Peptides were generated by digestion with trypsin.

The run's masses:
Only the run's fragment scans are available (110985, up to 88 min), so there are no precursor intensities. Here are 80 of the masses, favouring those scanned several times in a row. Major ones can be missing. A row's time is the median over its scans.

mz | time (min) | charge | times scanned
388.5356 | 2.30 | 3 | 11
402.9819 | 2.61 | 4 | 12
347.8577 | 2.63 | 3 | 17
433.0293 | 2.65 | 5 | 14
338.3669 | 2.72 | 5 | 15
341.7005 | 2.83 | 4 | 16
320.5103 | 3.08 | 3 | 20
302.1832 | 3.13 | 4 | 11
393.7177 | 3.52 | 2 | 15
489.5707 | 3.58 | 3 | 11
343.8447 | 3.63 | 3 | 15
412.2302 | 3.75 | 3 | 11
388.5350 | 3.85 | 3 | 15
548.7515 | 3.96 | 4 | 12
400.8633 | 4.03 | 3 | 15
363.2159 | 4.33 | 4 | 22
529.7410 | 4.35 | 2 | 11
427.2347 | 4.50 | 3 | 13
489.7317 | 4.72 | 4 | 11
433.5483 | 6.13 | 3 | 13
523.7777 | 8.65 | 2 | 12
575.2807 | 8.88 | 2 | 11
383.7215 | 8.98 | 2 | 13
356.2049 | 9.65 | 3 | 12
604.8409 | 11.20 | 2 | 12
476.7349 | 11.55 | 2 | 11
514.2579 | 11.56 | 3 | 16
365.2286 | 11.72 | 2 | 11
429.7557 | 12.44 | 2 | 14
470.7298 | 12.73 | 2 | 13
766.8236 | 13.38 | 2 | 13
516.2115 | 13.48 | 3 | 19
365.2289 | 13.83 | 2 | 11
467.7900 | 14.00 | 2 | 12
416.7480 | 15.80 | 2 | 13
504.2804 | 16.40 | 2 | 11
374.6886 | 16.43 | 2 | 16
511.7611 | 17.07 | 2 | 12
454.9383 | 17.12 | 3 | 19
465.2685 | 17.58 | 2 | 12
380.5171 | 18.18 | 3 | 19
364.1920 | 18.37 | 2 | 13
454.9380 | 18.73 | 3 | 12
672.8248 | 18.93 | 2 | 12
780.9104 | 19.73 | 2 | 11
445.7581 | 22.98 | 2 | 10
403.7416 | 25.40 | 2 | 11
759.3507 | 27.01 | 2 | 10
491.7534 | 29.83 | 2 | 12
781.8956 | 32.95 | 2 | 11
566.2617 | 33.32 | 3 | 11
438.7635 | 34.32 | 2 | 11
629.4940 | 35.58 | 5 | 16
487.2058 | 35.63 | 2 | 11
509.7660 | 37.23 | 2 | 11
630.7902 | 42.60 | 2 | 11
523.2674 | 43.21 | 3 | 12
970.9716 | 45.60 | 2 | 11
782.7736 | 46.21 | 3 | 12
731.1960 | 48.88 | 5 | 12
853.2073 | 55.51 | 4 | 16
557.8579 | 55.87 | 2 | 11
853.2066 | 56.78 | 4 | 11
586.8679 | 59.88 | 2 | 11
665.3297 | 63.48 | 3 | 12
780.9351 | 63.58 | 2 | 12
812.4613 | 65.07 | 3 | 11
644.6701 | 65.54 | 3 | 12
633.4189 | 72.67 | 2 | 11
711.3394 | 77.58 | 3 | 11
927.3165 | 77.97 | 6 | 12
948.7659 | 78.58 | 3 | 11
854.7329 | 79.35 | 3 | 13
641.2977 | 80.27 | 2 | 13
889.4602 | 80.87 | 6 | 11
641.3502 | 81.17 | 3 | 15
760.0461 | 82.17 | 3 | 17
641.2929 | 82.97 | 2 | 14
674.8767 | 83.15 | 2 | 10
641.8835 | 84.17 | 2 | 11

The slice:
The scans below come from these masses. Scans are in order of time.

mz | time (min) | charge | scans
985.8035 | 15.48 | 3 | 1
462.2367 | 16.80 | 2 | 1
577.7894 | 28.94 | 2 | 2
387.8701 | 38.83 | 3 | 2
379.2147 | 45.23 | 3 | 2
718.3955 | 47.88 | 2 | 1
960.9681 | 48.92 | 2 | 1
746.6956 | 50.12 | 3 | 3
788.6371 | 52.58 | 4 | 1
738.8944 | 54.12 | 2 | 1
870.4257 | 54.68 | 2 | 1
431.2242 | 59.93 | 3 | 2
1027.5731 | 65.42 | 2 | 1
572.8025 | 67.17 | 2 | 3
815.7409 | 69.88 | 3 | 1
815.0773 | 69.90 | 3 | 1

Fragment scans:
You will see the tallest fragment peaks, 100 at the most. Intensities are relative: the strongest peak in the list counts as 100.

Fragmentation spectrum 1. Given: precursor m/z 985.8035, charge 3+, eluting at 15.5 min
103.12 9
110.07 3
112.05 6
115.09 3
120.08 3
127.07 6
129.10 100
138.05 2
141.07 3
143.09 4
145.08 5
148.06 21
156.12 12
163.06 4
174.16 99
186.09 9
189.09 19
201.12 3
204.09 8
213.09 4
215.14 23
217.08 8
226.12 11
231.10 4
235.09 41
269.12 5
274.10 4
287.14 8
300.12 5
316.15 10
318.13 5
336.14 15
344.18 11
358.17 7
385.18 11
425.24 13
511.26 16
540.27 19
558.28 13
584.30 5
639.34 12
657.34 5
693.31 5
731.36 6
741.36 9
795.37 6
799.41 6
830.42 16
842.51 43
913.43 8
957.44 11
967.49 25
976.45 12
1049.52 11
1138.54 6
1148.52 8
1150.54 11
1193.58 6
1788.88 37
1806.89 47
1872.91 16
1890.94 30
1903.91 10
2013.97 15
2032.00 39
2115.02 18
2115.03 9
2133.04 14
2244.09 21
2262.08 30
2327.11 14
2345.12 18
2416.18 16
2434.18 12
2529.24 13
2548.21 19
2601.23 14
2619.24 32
What each peak is: {"148.06": "y(1) +E", "235.09": "y(2) +S", "336.14": "y(3) +T", "693.31": "y(7)", "1148.52": "y(11)", "957.44": "y(18)++", "344.18": "b(3) +ELT", "558.28": "b(5) +VD", "657.34": "b(6) +V", "799.41": "b(8) +AA", "1806.89": "b(17)", "1903.91": "b(18) +P", "2032.00": "b(19) +Q", "2133.04": "b(20) +T", "2262.08": "b(21) +E", "2434.18": "b(23) +TA", "2548.21": "b(24) +N", "2619.24": "b(25) +A", "217.08": "y(2)-H2O", "318.13": "y(3)-H2O", "425.24": "b(4)-H2O", "540.27": "b(5)-H2O", "639.34": "b(6)-H2O", "830.42": "b(16)-H2O++", "1788.88": "b(17)-H2O", "2013.97": "b(19)-H2O", "2115.03": "b(20)-H2O", "2244.09": "b(21)-H2O", "2345.12": "b(22)-H2O", "2416.18": "b(23)-H2O", "2601.23": "b(25)-H2O", "215.14": "a(2)", "189.09": "TS internal", "201.12": "TV internal", "213.09": "TE-H2O internal", "226.12": "PQ internal", "231.10": "TE internal", "269.12": "TAN-H2O internal", "287.14": "TAN internal", "316.15": "TVD internal", "358.17": "TANA internal", "110.07": "imm(H)"}
Possible peptides:
1. ELTVDVAANKPAHTETEPQTETANATSE with an M+1 precursor | very high, 98%

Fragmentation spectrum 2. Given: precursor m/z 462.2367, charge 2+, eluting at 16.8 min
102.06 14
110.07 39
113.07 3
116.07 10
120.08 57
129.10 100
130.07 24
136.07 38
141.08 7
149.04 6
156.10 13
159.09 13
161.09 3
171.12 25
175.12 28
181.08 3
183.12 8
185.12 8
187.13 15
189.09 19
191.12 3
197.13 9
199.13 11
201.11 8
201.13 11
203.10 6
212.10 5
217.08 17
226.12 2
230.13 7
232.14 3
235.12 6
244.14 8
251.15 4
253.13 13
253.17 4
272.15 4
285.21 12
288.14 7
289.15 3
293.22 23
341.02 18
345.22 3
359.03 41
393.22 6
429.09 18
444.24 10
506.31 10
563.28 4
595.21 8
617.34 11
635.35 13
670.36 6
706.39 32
What each peak is: {"175.12": "y(1) +R", "393.22": "y(3) +FA", "506.31": "y(4) +L", "635.35": "y(5) +E", "706.39": "y(6) +A", "217.08": "b(2) +SE", "617.34": "y(5)-H2O", "189.09": "a(2)", "120.08": "imm(F)"}
Possible peptides:
1. SEAELFAR with an M+1 precursor | very high, 98%

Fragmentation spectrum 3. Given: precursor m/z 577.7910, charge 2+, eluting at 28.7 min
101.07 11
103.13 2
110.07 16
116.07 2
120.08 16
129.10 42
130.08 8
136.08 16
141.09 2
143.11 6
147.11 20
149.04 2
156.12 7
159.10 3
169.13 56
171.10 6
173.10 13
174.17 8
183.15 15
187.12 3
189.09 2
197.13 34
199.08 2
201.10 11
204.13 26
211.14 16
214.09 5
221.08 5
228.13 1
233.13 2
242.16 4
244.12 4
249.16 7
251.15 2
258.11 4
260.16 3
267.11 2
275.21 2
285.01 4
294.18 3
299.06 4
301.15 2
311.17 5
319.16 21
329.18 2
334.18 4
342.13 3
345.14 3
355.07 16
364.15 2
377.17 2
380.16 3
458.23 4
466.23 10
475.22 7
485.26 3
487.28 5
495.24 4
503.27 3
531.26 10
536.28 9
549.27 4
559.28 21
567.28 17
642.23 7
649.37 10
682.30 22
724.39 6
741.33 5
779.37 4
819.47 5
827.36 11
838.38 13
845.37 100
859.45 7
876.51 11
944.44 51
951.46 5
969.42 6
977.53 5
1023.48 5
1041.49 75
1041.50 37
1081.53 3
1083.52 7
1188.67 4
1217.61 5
What each peak is: {"204.13": "y(2) +GK", "319.16": "y(3) +N(deam)", "466.23": "y(4) +F", "567.28": "y(5) +T", "682.30": "y(6) +D", "845.37": "y(7) +Y", "944.44": "y(8) +V", "1041.49": "y(9) +P", "211.14": "b(2) +IP", "129.10": "y(1)-H2O", "549.27": "y(5)-H2O", "827.36": "y(7)-H2O", "1023.48": "y(9)-H2O", "183.15": "a(2)", "169.13": "PV-CO internal", "197.13": "PV internal", "364.15": "DTF internal", "475.22": "PVYD internal", "120.08": "imm(F)", "136.08": "imm(Y)"}
Possible peptides:
1. IPVYDTFN(deam)GK | very high, 99%

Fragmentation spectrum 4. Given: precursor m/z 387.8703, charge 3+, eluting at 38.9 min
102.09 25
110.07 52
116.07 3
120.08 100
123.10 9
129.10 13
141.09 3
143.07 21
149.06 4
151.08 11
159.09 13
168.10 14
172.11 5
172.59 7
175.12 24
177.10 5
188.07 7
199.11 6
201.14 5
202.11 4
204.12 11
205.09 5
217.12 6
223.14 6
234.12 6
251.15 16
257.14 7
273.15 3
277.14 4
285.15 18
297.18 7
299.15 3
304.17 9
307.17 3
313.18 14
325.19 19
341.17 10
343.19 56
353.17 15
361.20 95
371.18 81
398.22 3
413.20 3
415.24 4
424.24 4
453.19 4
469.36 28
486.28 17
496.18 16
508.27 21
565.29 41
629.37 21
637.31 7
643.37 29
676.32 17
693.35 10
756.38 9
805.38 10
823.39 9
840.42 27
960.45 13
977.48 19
What each peak is: {"175.12": "y(1) +R", "361.20": "y(2) +W", "508.27": "y(3) +F", "565.29": "y(4) +G", "693.35": "y(5) +Q", "840.42": "y(6) +F", "977.48": "y(7) +H", "343.19": "y(2)-H2O", "172.59": "y(2)-NH3++", "676.32": "y(5)-NH3", "823.39": "y(6)-NH3", "960.45": "y(7)-NH3", "304.17": "b(3)-H2O", "637.31": "b(6)-NH3", "251.15": "IH internal", "398.22": "IHF internal", "413.20": "HFQ internal", "110.07": "imm(H)", "120.08": "imm(F)"}
Possible peptides:
1. AIHFQGFWR | very high, 99%

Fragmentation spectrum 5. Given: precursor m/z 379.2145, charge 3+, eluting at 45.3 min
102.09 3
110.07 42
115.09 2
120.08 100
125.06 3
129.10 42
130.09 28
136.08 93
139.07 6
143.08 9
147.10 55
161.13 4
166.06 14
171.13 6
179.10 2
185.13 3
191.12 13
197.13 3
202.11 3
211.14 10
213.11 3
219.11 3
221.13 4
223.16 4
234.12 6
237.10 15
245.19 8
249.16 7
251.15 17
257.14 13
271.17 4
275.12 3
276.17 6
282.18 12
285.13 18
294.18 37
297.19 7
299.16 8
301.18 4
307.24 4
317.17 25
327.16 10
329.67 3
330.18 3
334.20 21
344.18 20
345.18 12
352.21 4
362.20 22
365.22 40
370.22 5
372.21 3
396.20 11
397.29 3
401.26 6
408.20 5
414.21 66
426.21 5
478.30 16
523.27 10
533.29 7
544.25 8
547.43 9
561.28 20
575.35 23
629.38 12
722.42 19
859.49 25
What each peak is: {"294.18": "y(2) +FK", "365.22": "y(3) +A", "478.30": "y(4) +L", "575.35": "y(5) +P", "722.42": "y(6) +F", "859.49": "y(7) +H", "414.21": "b(3) +YIH", "561.28": "b(4) +F", "329.67": "b(5)++ +P", "129.10": "y(1)-H2O", "130.09": "y(1)-NH3", "276.17": "y(2)-H2O", "396.20": "b(3)-H2O", "249.16": "a(2)", "533.29": "a(4)", "185.13": "LA internal", "191.12": "AF-CO internal", "211.14": "PL internal", "219.11": "AF internal", "223.16": "IH-CO internal", "251.15": "IH internal", "257.14": "HF-CO internal", "282.18": "PLA internal", "285.13": "HF internal", "110.07": "imm(H)", "120.08": "imm(F)", "136.08": "imm(Y)"}
Possible peptides:
1. YIHFPLAFK | very high, 98%

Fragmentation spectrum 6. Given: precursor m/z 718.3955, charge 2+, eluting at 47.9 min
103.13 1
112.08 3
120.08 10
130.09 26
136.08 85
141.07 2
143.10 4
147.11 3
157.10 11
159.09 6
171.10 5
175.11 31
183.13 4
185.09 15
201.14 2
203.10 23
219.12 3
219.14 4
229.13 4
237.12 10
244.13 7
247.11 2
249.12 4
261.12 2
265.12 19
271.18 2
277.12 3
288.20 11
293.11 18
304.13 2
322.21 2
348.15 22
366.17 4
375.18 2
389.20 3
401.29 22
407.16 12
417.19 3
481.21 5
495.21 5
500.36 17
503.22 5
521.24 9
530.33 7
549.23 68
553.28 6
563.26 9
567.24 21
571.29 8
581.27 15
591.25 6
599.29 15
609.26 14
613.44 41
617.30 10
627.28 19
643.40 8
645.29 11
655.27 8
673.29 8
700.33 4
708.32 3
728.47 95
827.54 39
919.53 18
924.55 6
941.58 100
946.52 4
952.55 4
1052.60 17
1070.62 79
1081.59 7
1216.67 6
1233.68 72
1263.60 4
What each peak is: {"288.20": "y(2) +IR", "401.29": "y(3) +L", "500.36": "y(4) +V", "613.44": "y(5) +L", "728.47": "y(6) +D", "827.54": "y(7) +V", "941.58": "y(8) +N", "1070.62": "y(9) +E", "1233.68": "y(10) +Y", "203.10": "b(2) +TT", "366.17": "b(3) +Y", "495.21": "b(4) +E", "708.32": "b(6) +NV", "271.18": "y(2)-NH3", "924.55": "y(8)-NH3", "1052.60": "y(9)-H2O", "185.09": "b(2)-H2O", "237.12": "TY-CO internal", "247.11": "TY-H2O internal", "265.12": "TY internal", "293.11": "YE internal", "136.08": "imm(Y)"}
Possible peptides:
1. TTYENVDLVLIR | very high, 99%

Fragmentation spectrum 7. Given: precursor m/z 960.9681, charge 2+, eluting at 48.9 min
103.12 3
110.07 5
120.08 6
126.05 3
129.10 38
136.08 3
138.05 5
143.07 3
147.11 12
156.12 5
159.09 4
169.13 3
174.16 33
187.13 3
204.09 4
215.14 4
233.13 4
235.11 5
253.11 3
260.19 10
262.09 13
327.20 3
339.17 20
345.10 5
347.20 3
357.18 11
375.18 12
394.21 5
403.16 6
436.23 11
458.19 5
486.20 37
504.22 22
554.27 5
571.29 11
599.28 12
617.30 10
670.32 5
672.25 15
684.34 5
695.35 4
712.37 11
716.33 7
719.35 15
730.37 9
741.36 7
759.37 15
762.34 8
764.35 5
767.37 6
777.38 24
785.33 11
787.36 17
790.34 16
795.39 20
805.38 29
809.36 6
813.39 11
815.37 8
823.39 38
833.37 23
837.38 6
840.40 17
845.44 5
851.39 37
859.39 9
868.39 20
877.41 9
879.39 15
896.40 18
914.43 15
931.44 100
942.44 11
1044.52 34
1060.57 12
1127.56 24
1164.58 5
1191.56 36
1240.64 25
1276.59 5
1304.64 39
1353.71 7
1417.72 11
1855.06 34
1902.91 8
What each peak is: {"147.11": "y(1) +K", "260.19": "y(2) +L", "719.35": "y(6)", "931.44": "y(8) +PD", "1044.52": "y(9) +L", "1191.56": "y(10) +M(ox)", "1304.64": "y(11) +I", "1417.72": "y(12) +I", "357.18": "b(3) +ELN", "617.30": "b(5) +M(ox)I", "730.37": "b(6) +I", "877.41": "b(7) +M(ox)", "129.10": "y(1)-H2O", "1127.56": "y(10)-CH4SO", "1240.64": "y(11)-CH4SO", "339.17": "b(3)-H2O", "486.20": "b(4)-H2O", "599.28": "b(5)-H2O", "712.37": "b(6)-H2O", "859.39": "b(7)-H2O", "215.14": "a(2)", "672.25": "PDENTD internal"}
Possible peptides:
1. ELNM(ox)IIM(ox)LPDENTDLK | very high, 99%

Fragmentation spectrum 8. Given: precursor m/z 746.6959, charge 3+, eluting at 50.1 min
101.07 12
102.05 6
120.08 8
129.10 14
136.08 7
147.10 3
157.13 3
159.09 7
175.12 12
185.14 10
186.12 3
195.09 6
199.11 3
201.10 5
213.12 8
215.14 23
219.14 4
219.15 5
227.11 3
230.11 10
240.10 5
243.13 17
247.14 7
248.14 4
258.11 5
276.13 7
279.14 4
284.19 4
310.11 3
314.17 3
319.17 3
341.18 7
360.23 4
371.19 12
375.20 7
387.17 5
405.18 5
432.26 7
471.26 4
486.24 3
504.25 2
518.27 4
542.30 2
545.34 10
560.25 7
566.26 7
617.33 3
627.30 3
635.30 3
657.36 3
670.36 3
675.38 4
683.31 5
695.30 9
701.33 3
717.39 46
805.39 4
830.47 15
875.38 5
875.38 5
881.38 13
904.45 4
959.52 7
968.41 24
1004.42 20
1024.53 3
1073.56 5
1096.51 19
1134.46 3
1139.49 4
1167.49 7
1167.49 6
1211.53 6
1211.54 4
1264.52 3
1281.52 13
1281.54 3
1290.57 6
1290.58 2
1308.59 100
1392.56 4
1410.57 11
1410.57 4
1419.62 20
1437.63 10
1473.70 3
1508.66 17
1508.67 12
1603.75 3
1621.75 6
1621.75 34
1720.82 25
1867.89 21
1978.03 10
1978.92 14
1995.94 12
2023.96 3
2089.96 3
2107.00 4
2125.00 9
What each peak is: {"175.12": "y(1) +R", "566.26": "y(4) +EFD", "695.30": "y(5) +E", "881.38": "y(6) +W", "968.41": "y(7) +S", "1096.51": "y(8) +K", "1211.53": "y(9) +D", "1308.59": "y(10) +P", "1437.63": "y(11) +E", "1508.66": "y(12) +A", "1621.75": "y(13) +L", "1720.82": "y(14) +V", "1867.89": "y(15) +F", "1995.94": "y(16) +Q", "2125.00": "y(17) +E", "243.13": "b(2) +IE", "371.19": "b(3) +Q", "518.27": "b(4) +F", "617.33": "b(5) +V", "1290.57": "y(10)-H2O", "1419.62": "y(11)-H2O", "1603.75": "y(13)-H2O", "1978.92": "y(16)-NH3", "215.14": "a(2)", "230.11": "EQ-CO internal", "240.10": "EQ-H2O internal", "248.14": "QF-CO internal", "258.11": "EQ internal", "276.13": "QF internal", "314.17": "LAE internal", "341.18": "PDK internal", "360.23": "FVL internal", "375.20": "QFV internal", "387.17": "EQF-H2O internal", "405.18": "EQF internal", "504.25": "EQFV internal", "101.07": "imm(Q)", "102.05": "imm(E)", "120.08": "imm(F)", "159.09": "imm(W)"}
Possible peptides:
1. IEQFVLAEPDKSWEEFDR | very high, 99%

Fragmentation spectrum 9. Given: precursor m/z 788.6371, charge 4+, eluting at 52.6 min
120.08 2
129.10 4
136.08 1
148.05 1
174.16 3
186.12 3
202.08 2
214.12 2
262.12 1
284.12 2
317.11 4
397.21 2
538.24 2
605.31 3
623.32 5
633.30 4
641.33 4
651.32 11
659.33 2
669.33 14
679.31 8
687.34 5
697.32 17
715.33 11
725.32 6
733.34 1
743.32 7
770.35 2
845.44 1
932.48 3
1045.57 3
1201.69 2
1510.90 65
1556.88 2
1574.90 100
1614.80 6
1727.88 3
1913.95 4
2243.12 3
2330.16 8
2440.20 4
What each peak is: {"1614.80": "y(15)", "1727.88": "y(16) +L", "1913.95": "y(17) +W", "2243.12": "y(20) +TEV", "2330.16": "y(21) +S", "202.08": "b(2) +SN", "317.11": "b(3) +D", "2440.20": "y(22)-H2O", "120.08": "imm(F)"}
Possible peptides:
1. SNDFNLQSTEVWLHSEADSSEKGDIVLK with an M+3 precursor | high, 85%

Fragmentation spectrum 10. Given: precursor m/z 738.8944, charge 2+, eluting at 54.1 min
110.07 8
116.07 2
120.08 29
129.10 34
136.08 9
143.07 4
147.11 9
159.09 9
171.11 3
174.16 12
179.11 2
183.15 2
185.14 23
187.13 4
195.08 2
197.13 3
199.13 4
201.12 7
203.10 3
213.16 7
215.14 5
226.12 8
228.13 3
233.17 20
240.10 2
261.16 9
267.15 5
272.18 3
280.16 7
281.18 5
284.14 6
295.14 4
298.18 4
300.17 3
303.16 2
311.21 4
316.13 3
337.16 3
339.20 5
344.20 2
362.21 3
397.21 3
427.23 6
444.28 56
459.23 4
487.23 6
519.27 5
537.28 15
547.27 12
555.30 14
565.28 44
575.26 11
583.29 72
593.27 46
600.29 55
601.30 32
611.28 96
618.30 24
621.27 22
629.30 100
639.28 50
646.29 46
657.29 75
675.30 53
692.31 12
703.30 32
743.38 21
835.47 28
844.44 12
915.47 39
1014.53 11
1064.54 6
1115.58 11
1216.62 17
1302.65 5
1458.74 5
What each peak is: {"743.38": "y(6)", "844.44": "y(7) +T", "915.47": "y(8) +A", "1014.53": "y(9) +V", "1115.58": "y(10) +T", "1216.62": "y(11) +T", "261.16": "b(2) +FI", "362.21": "b(3) +T", "1302.65": "b(12)", "629.30": "y(5)-NH3", "344.20": "b(3)-H2O", "233.17": "a(2)", "120.08": "imm(F)", "159.09": "imm(W)"}
Possible peptides:
1. FITTVATPWLDGR | very high, 99%

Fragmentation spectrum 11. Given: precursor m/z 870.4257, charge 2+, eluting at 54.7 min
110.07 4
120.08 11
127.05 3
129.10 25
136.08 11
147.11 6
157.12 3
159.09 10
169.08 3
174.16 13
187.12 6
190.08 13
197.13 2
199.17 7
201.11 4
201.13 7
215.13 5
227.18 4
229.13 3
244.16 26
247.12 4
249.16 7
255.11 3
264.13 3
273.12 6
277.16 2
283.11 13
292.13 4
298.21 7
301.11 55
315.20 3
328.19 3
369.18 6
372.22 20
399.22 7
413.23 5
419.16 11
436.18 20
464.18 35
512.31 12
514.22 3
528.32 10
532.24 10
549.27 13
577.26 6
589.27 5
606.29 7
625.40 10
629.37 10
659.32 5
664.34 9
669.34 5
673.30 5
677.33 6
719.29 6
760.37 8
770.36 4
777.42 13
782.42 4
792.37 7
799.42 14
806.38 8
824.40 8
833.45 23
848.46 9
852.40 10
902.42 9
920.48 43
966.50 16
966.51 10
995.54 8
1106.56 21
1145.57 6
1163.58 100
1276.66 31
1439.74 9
What each peak is: {"147.11": "y(1) +K", "244.16": "y(2) +P", "315.20": "y(3) +A", "372.22": "y(4) +G", "528.32": "y(6) +GV", "629.37": "y(7) +T", "833.45": "y(9) +GF", "920.48": "y(10) +S", "1106.56": "y(11) +W", "1163.58": "y(12) +G", "1276.66": "y(13) +I", "1439.74": "y(14) +Y", "301.11": "b(3) +DGQ", "464.18": "b(4) +Y", "577.26": "b(5) +I", "129.10": "y(1)-H2O", "1145.57": "y(12)-H2O", "273.12": "a(3)", "436.18": "a(4)", "549.27": "a(5)", "264.13": "QY-CO internal", "277.16": "YI internal", "292.13": "QY internal", "120.08": "imm(F)", "136.08": "imm(Y)"}
Possible peptides:
1. DGQYIGWSGFTGVGAPK | very high, 99%

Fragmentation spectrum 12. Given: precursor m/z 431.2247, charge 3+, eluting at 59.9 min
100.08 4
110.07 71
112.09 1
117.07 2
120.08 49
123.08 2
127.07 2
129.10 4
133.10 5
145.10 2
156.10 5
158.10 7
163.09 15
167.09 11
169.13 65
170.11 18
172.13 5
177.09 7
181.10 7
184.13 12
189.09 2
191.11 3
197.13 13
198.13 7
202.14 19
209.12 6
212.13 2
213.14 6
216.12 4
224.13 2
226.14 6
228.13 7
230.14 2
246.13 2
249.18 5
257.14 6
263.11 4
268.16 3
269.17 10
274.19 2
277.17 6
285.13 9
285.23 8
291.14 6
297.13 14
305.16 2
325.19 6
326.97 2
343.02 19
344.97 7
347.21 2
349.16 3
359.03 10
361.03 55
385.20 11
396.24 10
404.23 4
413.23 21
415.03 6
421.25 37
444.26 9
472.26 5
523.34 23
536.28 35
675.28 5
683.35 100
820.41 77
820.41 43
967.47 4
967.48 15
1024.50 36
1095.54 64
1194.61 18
What each peak is: {"274.19": "y(2) +VR", "421.25": "y(3) +F", "536.28": "y(4) +D", "683.35": "y(5) +F", "820.41": "y(6) +H", "967.48": "y(7) +F", "1024.50": "y(8) +G", "1095.54": "y(9) +A", "1194.61": "y(10) +V", "197.13": "b(2) +PV", "268.16": "b(3) +A", "325.19": "b(4) +G", "472.26": "b(5) +F", "305.16": "b(6)++ +H", "404.23": "y(3)-NH3", "169.13": "a(2)", "444.26": "a(5)", "228.13": "VAG internal", "257.14": "FH-CO internal", "285.13": "FH internal", "110.07": "imm(H)", "112.09": "imm(R-NH3)", "120.08": "imm(F)"}
Possible peptides:
1. PVAGFHFDFVR | very high, 99%

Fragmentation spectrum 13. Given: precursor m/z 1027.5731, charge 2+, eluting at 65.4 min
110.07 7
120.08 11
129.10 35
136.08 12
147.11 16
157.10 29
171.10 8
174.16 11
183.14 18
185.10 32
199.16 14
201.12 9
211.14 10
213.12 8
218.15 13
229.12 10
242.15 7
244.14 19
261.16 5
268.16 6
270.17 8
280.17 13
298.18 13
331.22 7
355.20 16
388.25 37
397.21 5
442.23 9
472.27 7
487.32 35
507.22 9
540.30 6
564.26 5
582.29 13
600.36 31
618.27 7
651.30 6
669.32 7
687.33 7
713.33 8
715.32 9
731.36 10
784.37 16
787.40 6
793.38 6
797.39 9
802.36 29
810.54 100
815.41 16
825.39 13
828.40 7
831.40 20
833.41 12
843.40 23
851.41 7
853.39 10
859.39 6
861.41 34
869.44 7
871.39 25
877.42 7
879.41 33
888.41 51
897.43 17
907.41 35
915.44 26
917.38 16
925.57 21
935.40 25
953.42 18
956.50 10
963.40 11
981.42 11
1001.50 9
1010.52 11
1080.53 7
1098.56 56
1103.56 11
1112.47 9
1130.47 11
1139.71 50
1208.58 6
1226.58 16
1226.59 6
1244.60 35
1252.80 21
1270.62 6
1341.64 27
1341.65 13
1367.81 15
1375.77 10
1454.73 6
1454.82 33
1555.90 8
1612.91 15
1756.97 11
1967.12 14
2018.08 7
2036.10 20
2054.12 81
What each peak is: {"218.15": "y(2) +AK", "388.25": "y(4) +GL", "487.32": "y(5) +V", "810.54": "y(8) +PII", "925.57": "y(9) +D", "1139.71": "y(11) +IT", "1252.80": "y(12) +I", "1367.81": "y(13) +D", "1555.90": "y(15) +TS", "1612.91": "y(16) +G", "1756.97": "y(18) +GS", "1967.12": "y(20) +PL", "298.18": "b(3) +SPL", "355.20": "b(4) +G", "442.23": "b(5) +S", "687.33": "b(8) +GTS", "802.36": "b(9) +D", "915.44": "b(10) +I", "1244.60": "b(13) +ITD", "1341.65": "b(14) +P", "1454.73": "b(15) +I", "129.10": "y(1)-H2O", "201.12": "y(2)-NH3", "280.17": "b(3)-H2O", "582.29": "b(7)-H2O", "669.32": "b(8)-H2O", "897.43": "b(10)-H2O", "1010.52": "b(11)-H2O", "1226.59": "b(13)-H2O", "157.10": "a(2)", "2054.12": "p", "242.15": "GLA internal", "268.16": "PLG internal"}
Possible peptides:
1. SPLGSGTSDIITDPIIVGLAK | very high, 99%

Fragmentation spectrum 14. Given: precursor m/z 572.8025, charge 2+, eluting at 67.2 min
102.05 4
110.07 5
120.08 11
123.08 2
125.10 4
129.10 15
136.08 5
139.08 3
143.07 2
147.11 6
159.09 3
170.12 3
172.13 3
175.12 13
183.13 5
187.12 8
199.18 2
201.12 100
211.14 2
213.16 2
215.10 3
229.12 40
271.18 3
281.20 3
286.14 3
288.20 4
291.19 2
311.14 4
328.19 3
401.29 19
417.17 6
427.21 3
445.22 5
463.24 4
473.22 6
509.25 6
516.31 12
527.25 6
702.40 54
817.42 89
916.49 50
What each peak is: {"175.12": "y(1) +R", "288.20": "y(2) +L", "401.29": "y(3) +L", "516.31": "y(4) +D", "702.40": "y(5) +W", "817.42": "y(6) +D", "916.49": "y(7) +V", "229.12": "b(2) +DL", "328.19": "b(3) +V", "271.18": "y(2)-NH3", "201.12": "a(2)", "213.16": "LV internal", "215.10": "VD internal", "159.09": "imm(W)"}
Possible peptides:
1. DLVDWDLLR | very high, 99%

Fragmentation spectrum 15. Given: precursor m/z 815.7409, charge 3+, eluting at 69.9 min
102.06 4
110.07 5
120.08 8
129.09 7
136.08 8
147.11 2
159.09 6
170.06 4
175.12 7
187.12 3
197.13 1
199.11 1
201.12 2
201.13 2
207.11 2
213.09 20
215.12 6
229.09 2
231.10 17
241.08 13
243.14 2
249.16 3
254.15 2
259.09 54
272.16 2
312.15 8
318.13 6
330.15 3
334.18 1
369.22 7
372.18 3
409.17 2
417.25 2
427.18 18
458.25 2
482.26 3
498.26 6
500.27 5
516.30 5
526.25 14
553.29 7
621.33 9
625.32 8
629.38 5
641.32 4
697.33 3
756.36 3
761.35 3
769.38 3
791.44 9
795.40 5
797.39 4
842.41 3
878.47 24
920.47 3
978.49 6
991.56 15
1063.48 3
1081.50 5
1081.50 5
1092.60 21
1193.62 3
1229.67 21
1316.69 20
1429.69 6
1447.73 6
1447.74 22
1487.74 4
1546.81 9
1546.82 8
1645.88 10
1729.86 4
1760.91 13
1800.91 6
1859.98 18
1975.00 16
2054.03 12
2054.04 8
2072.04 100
What each peak is: {"175.12": "y(1) +R", "417.25": "y(3) +IE", "621.33": "y(5) +GF", "791.44": "y(7) +GI", "878.47": "y(8) +S", "991.56": "y(9) +I", "1092.60": "y(10) +T", "1229.67": "y(11) +H", "1316.69": "y(12) +S", "1447.74": "y(13) +M", "1546.81": "y(14) +V", "1645.88": "y(15) +V", "1760.91": "y(16) +D", "1859.98": "y(17) +V", "1975.00": "y(18) +D", "2072.04": "y(19) +P", "259.09": "b(2) +EE", "372.18": "b(3) +I", "2054.04": "y(19)-H2O", "241.08": "b(2)-H2O", "978.49": "b(9)-H2O", "102.06": "a(1)", "231.10": "a(2)", "201.12": "IS internal", "312.15": "PDV internal", "427.18": "PDVD internal", "526.25": "PDVDV internal", "625.32": "PDVDVV internal", "110.07": "imm(H)", "120.08": "imm(F)"}
Possible peptides:
1. EEIPDVDVVMSHTISGIGFIER with an M+2 precursor | high, 90%

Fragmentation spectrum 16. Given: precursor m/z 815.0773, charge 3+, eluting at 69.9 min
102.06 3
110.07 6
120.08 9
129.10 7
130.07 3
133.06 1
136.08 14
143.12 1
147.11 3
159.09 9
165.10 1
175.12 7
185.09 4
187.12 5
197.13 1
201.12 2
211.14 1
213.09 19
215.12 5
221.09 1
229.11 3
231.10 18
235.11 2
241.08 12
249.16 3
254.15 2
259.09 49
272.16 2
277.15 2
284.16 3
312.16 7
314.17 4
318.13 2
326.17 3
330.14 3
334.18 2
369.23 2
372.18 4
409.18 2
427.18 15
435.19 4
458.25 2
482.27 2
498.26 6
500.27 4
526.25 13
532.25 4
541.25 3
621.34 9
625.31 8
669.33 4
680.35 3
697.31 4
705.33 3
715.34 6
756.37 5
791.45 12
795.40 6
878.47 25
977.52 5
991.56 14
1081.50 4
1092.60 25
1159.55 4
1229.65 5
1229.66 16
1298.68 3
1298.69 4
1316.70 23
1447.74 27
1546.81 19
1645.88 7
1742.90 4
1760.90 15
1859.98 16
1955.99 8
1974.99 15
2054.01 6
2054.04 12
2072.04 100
What each peak is: {"175.12": "y(1) +R", "621.34": "y(5)", "791.45": "y(7) +GI", "878.47": "y(8) +S", "991.56": "y(9) +I", "1092.60": "y(10) +T", "1229.66": "y(11) +H", "1316.70": "y(12) +S", "1447.74": "y(13) +M", "1546.81": "y(14) +V", "1645.88": "y(15) +V", "1760.90": "y(16) +D", "1859.98": "y(17) +V", "1974.99": "y(18) +D", "2072.04": "y(19) +P", "259.09": "b(2) +EE", "372.18": "b(3) +I", "1298.69": "y(12)-H2O", "1742.90": "y(16)-H2O", "2054.04": "y(19)-H2O", "241.08": "b(2)-H2O", "102.06": "a(1)", "231.10": "a(2)", "185.09": "PD-CO internal", "201.12": "IS internal", "211.14": "IP internal", "213.09": "PD internal", "312.16": "PDV internal", "314.17": "VDV internal", "326.17": "IPD internal", "427.18": "PDVD internal", "526.25": "PDVDV internal", "110.07": "imm(H)", "120.08": "imm(F)"}
Possible peptides:
1. EEIPDVDVVMSHTISGIGFIER | very high, 99%

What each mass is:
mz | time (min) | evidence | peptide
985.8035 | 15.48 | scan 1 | ELTVDVAANKPAHTETEPQTETANATSE with an M+1 precursor
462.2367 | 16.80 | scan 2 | SEAELFAR with an M+1 precursor
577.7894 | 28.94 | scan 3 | IPVYDTFN(deam)GK
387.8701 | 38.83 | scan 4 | AIHFQGFWR
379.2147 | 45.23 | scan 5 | YIHFPLAFK
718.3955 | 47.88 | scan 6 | TTYENVDLVLIR
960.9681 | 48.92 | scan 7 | ELNM(ox)IIM(ox)LPDENTDLK
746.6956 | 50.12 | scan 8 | IEQFVLAEPDKSWEEFDR
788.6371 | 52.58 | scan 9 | SNDFNLQSTEVWLHSEADSSEKGDIVLK with an M+3 precursor
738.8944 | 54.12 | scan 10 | FITTVATPWLDGR
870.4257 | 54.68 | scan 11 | DGQYIGWSGFTGVGAPK
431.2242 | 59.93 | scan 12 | PVAGFHFDFVR
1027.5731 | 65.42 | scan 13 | SPLGSGTSDIITDPIIVGLAK
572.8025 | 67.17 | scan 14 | DLVDWDLLR
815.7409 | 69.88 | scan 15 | EEIPDVDVVMSHTISGIGFIER with an M+2 precursor
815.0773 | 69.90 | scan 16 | EEIPDVDVVMSHTISGIGFIER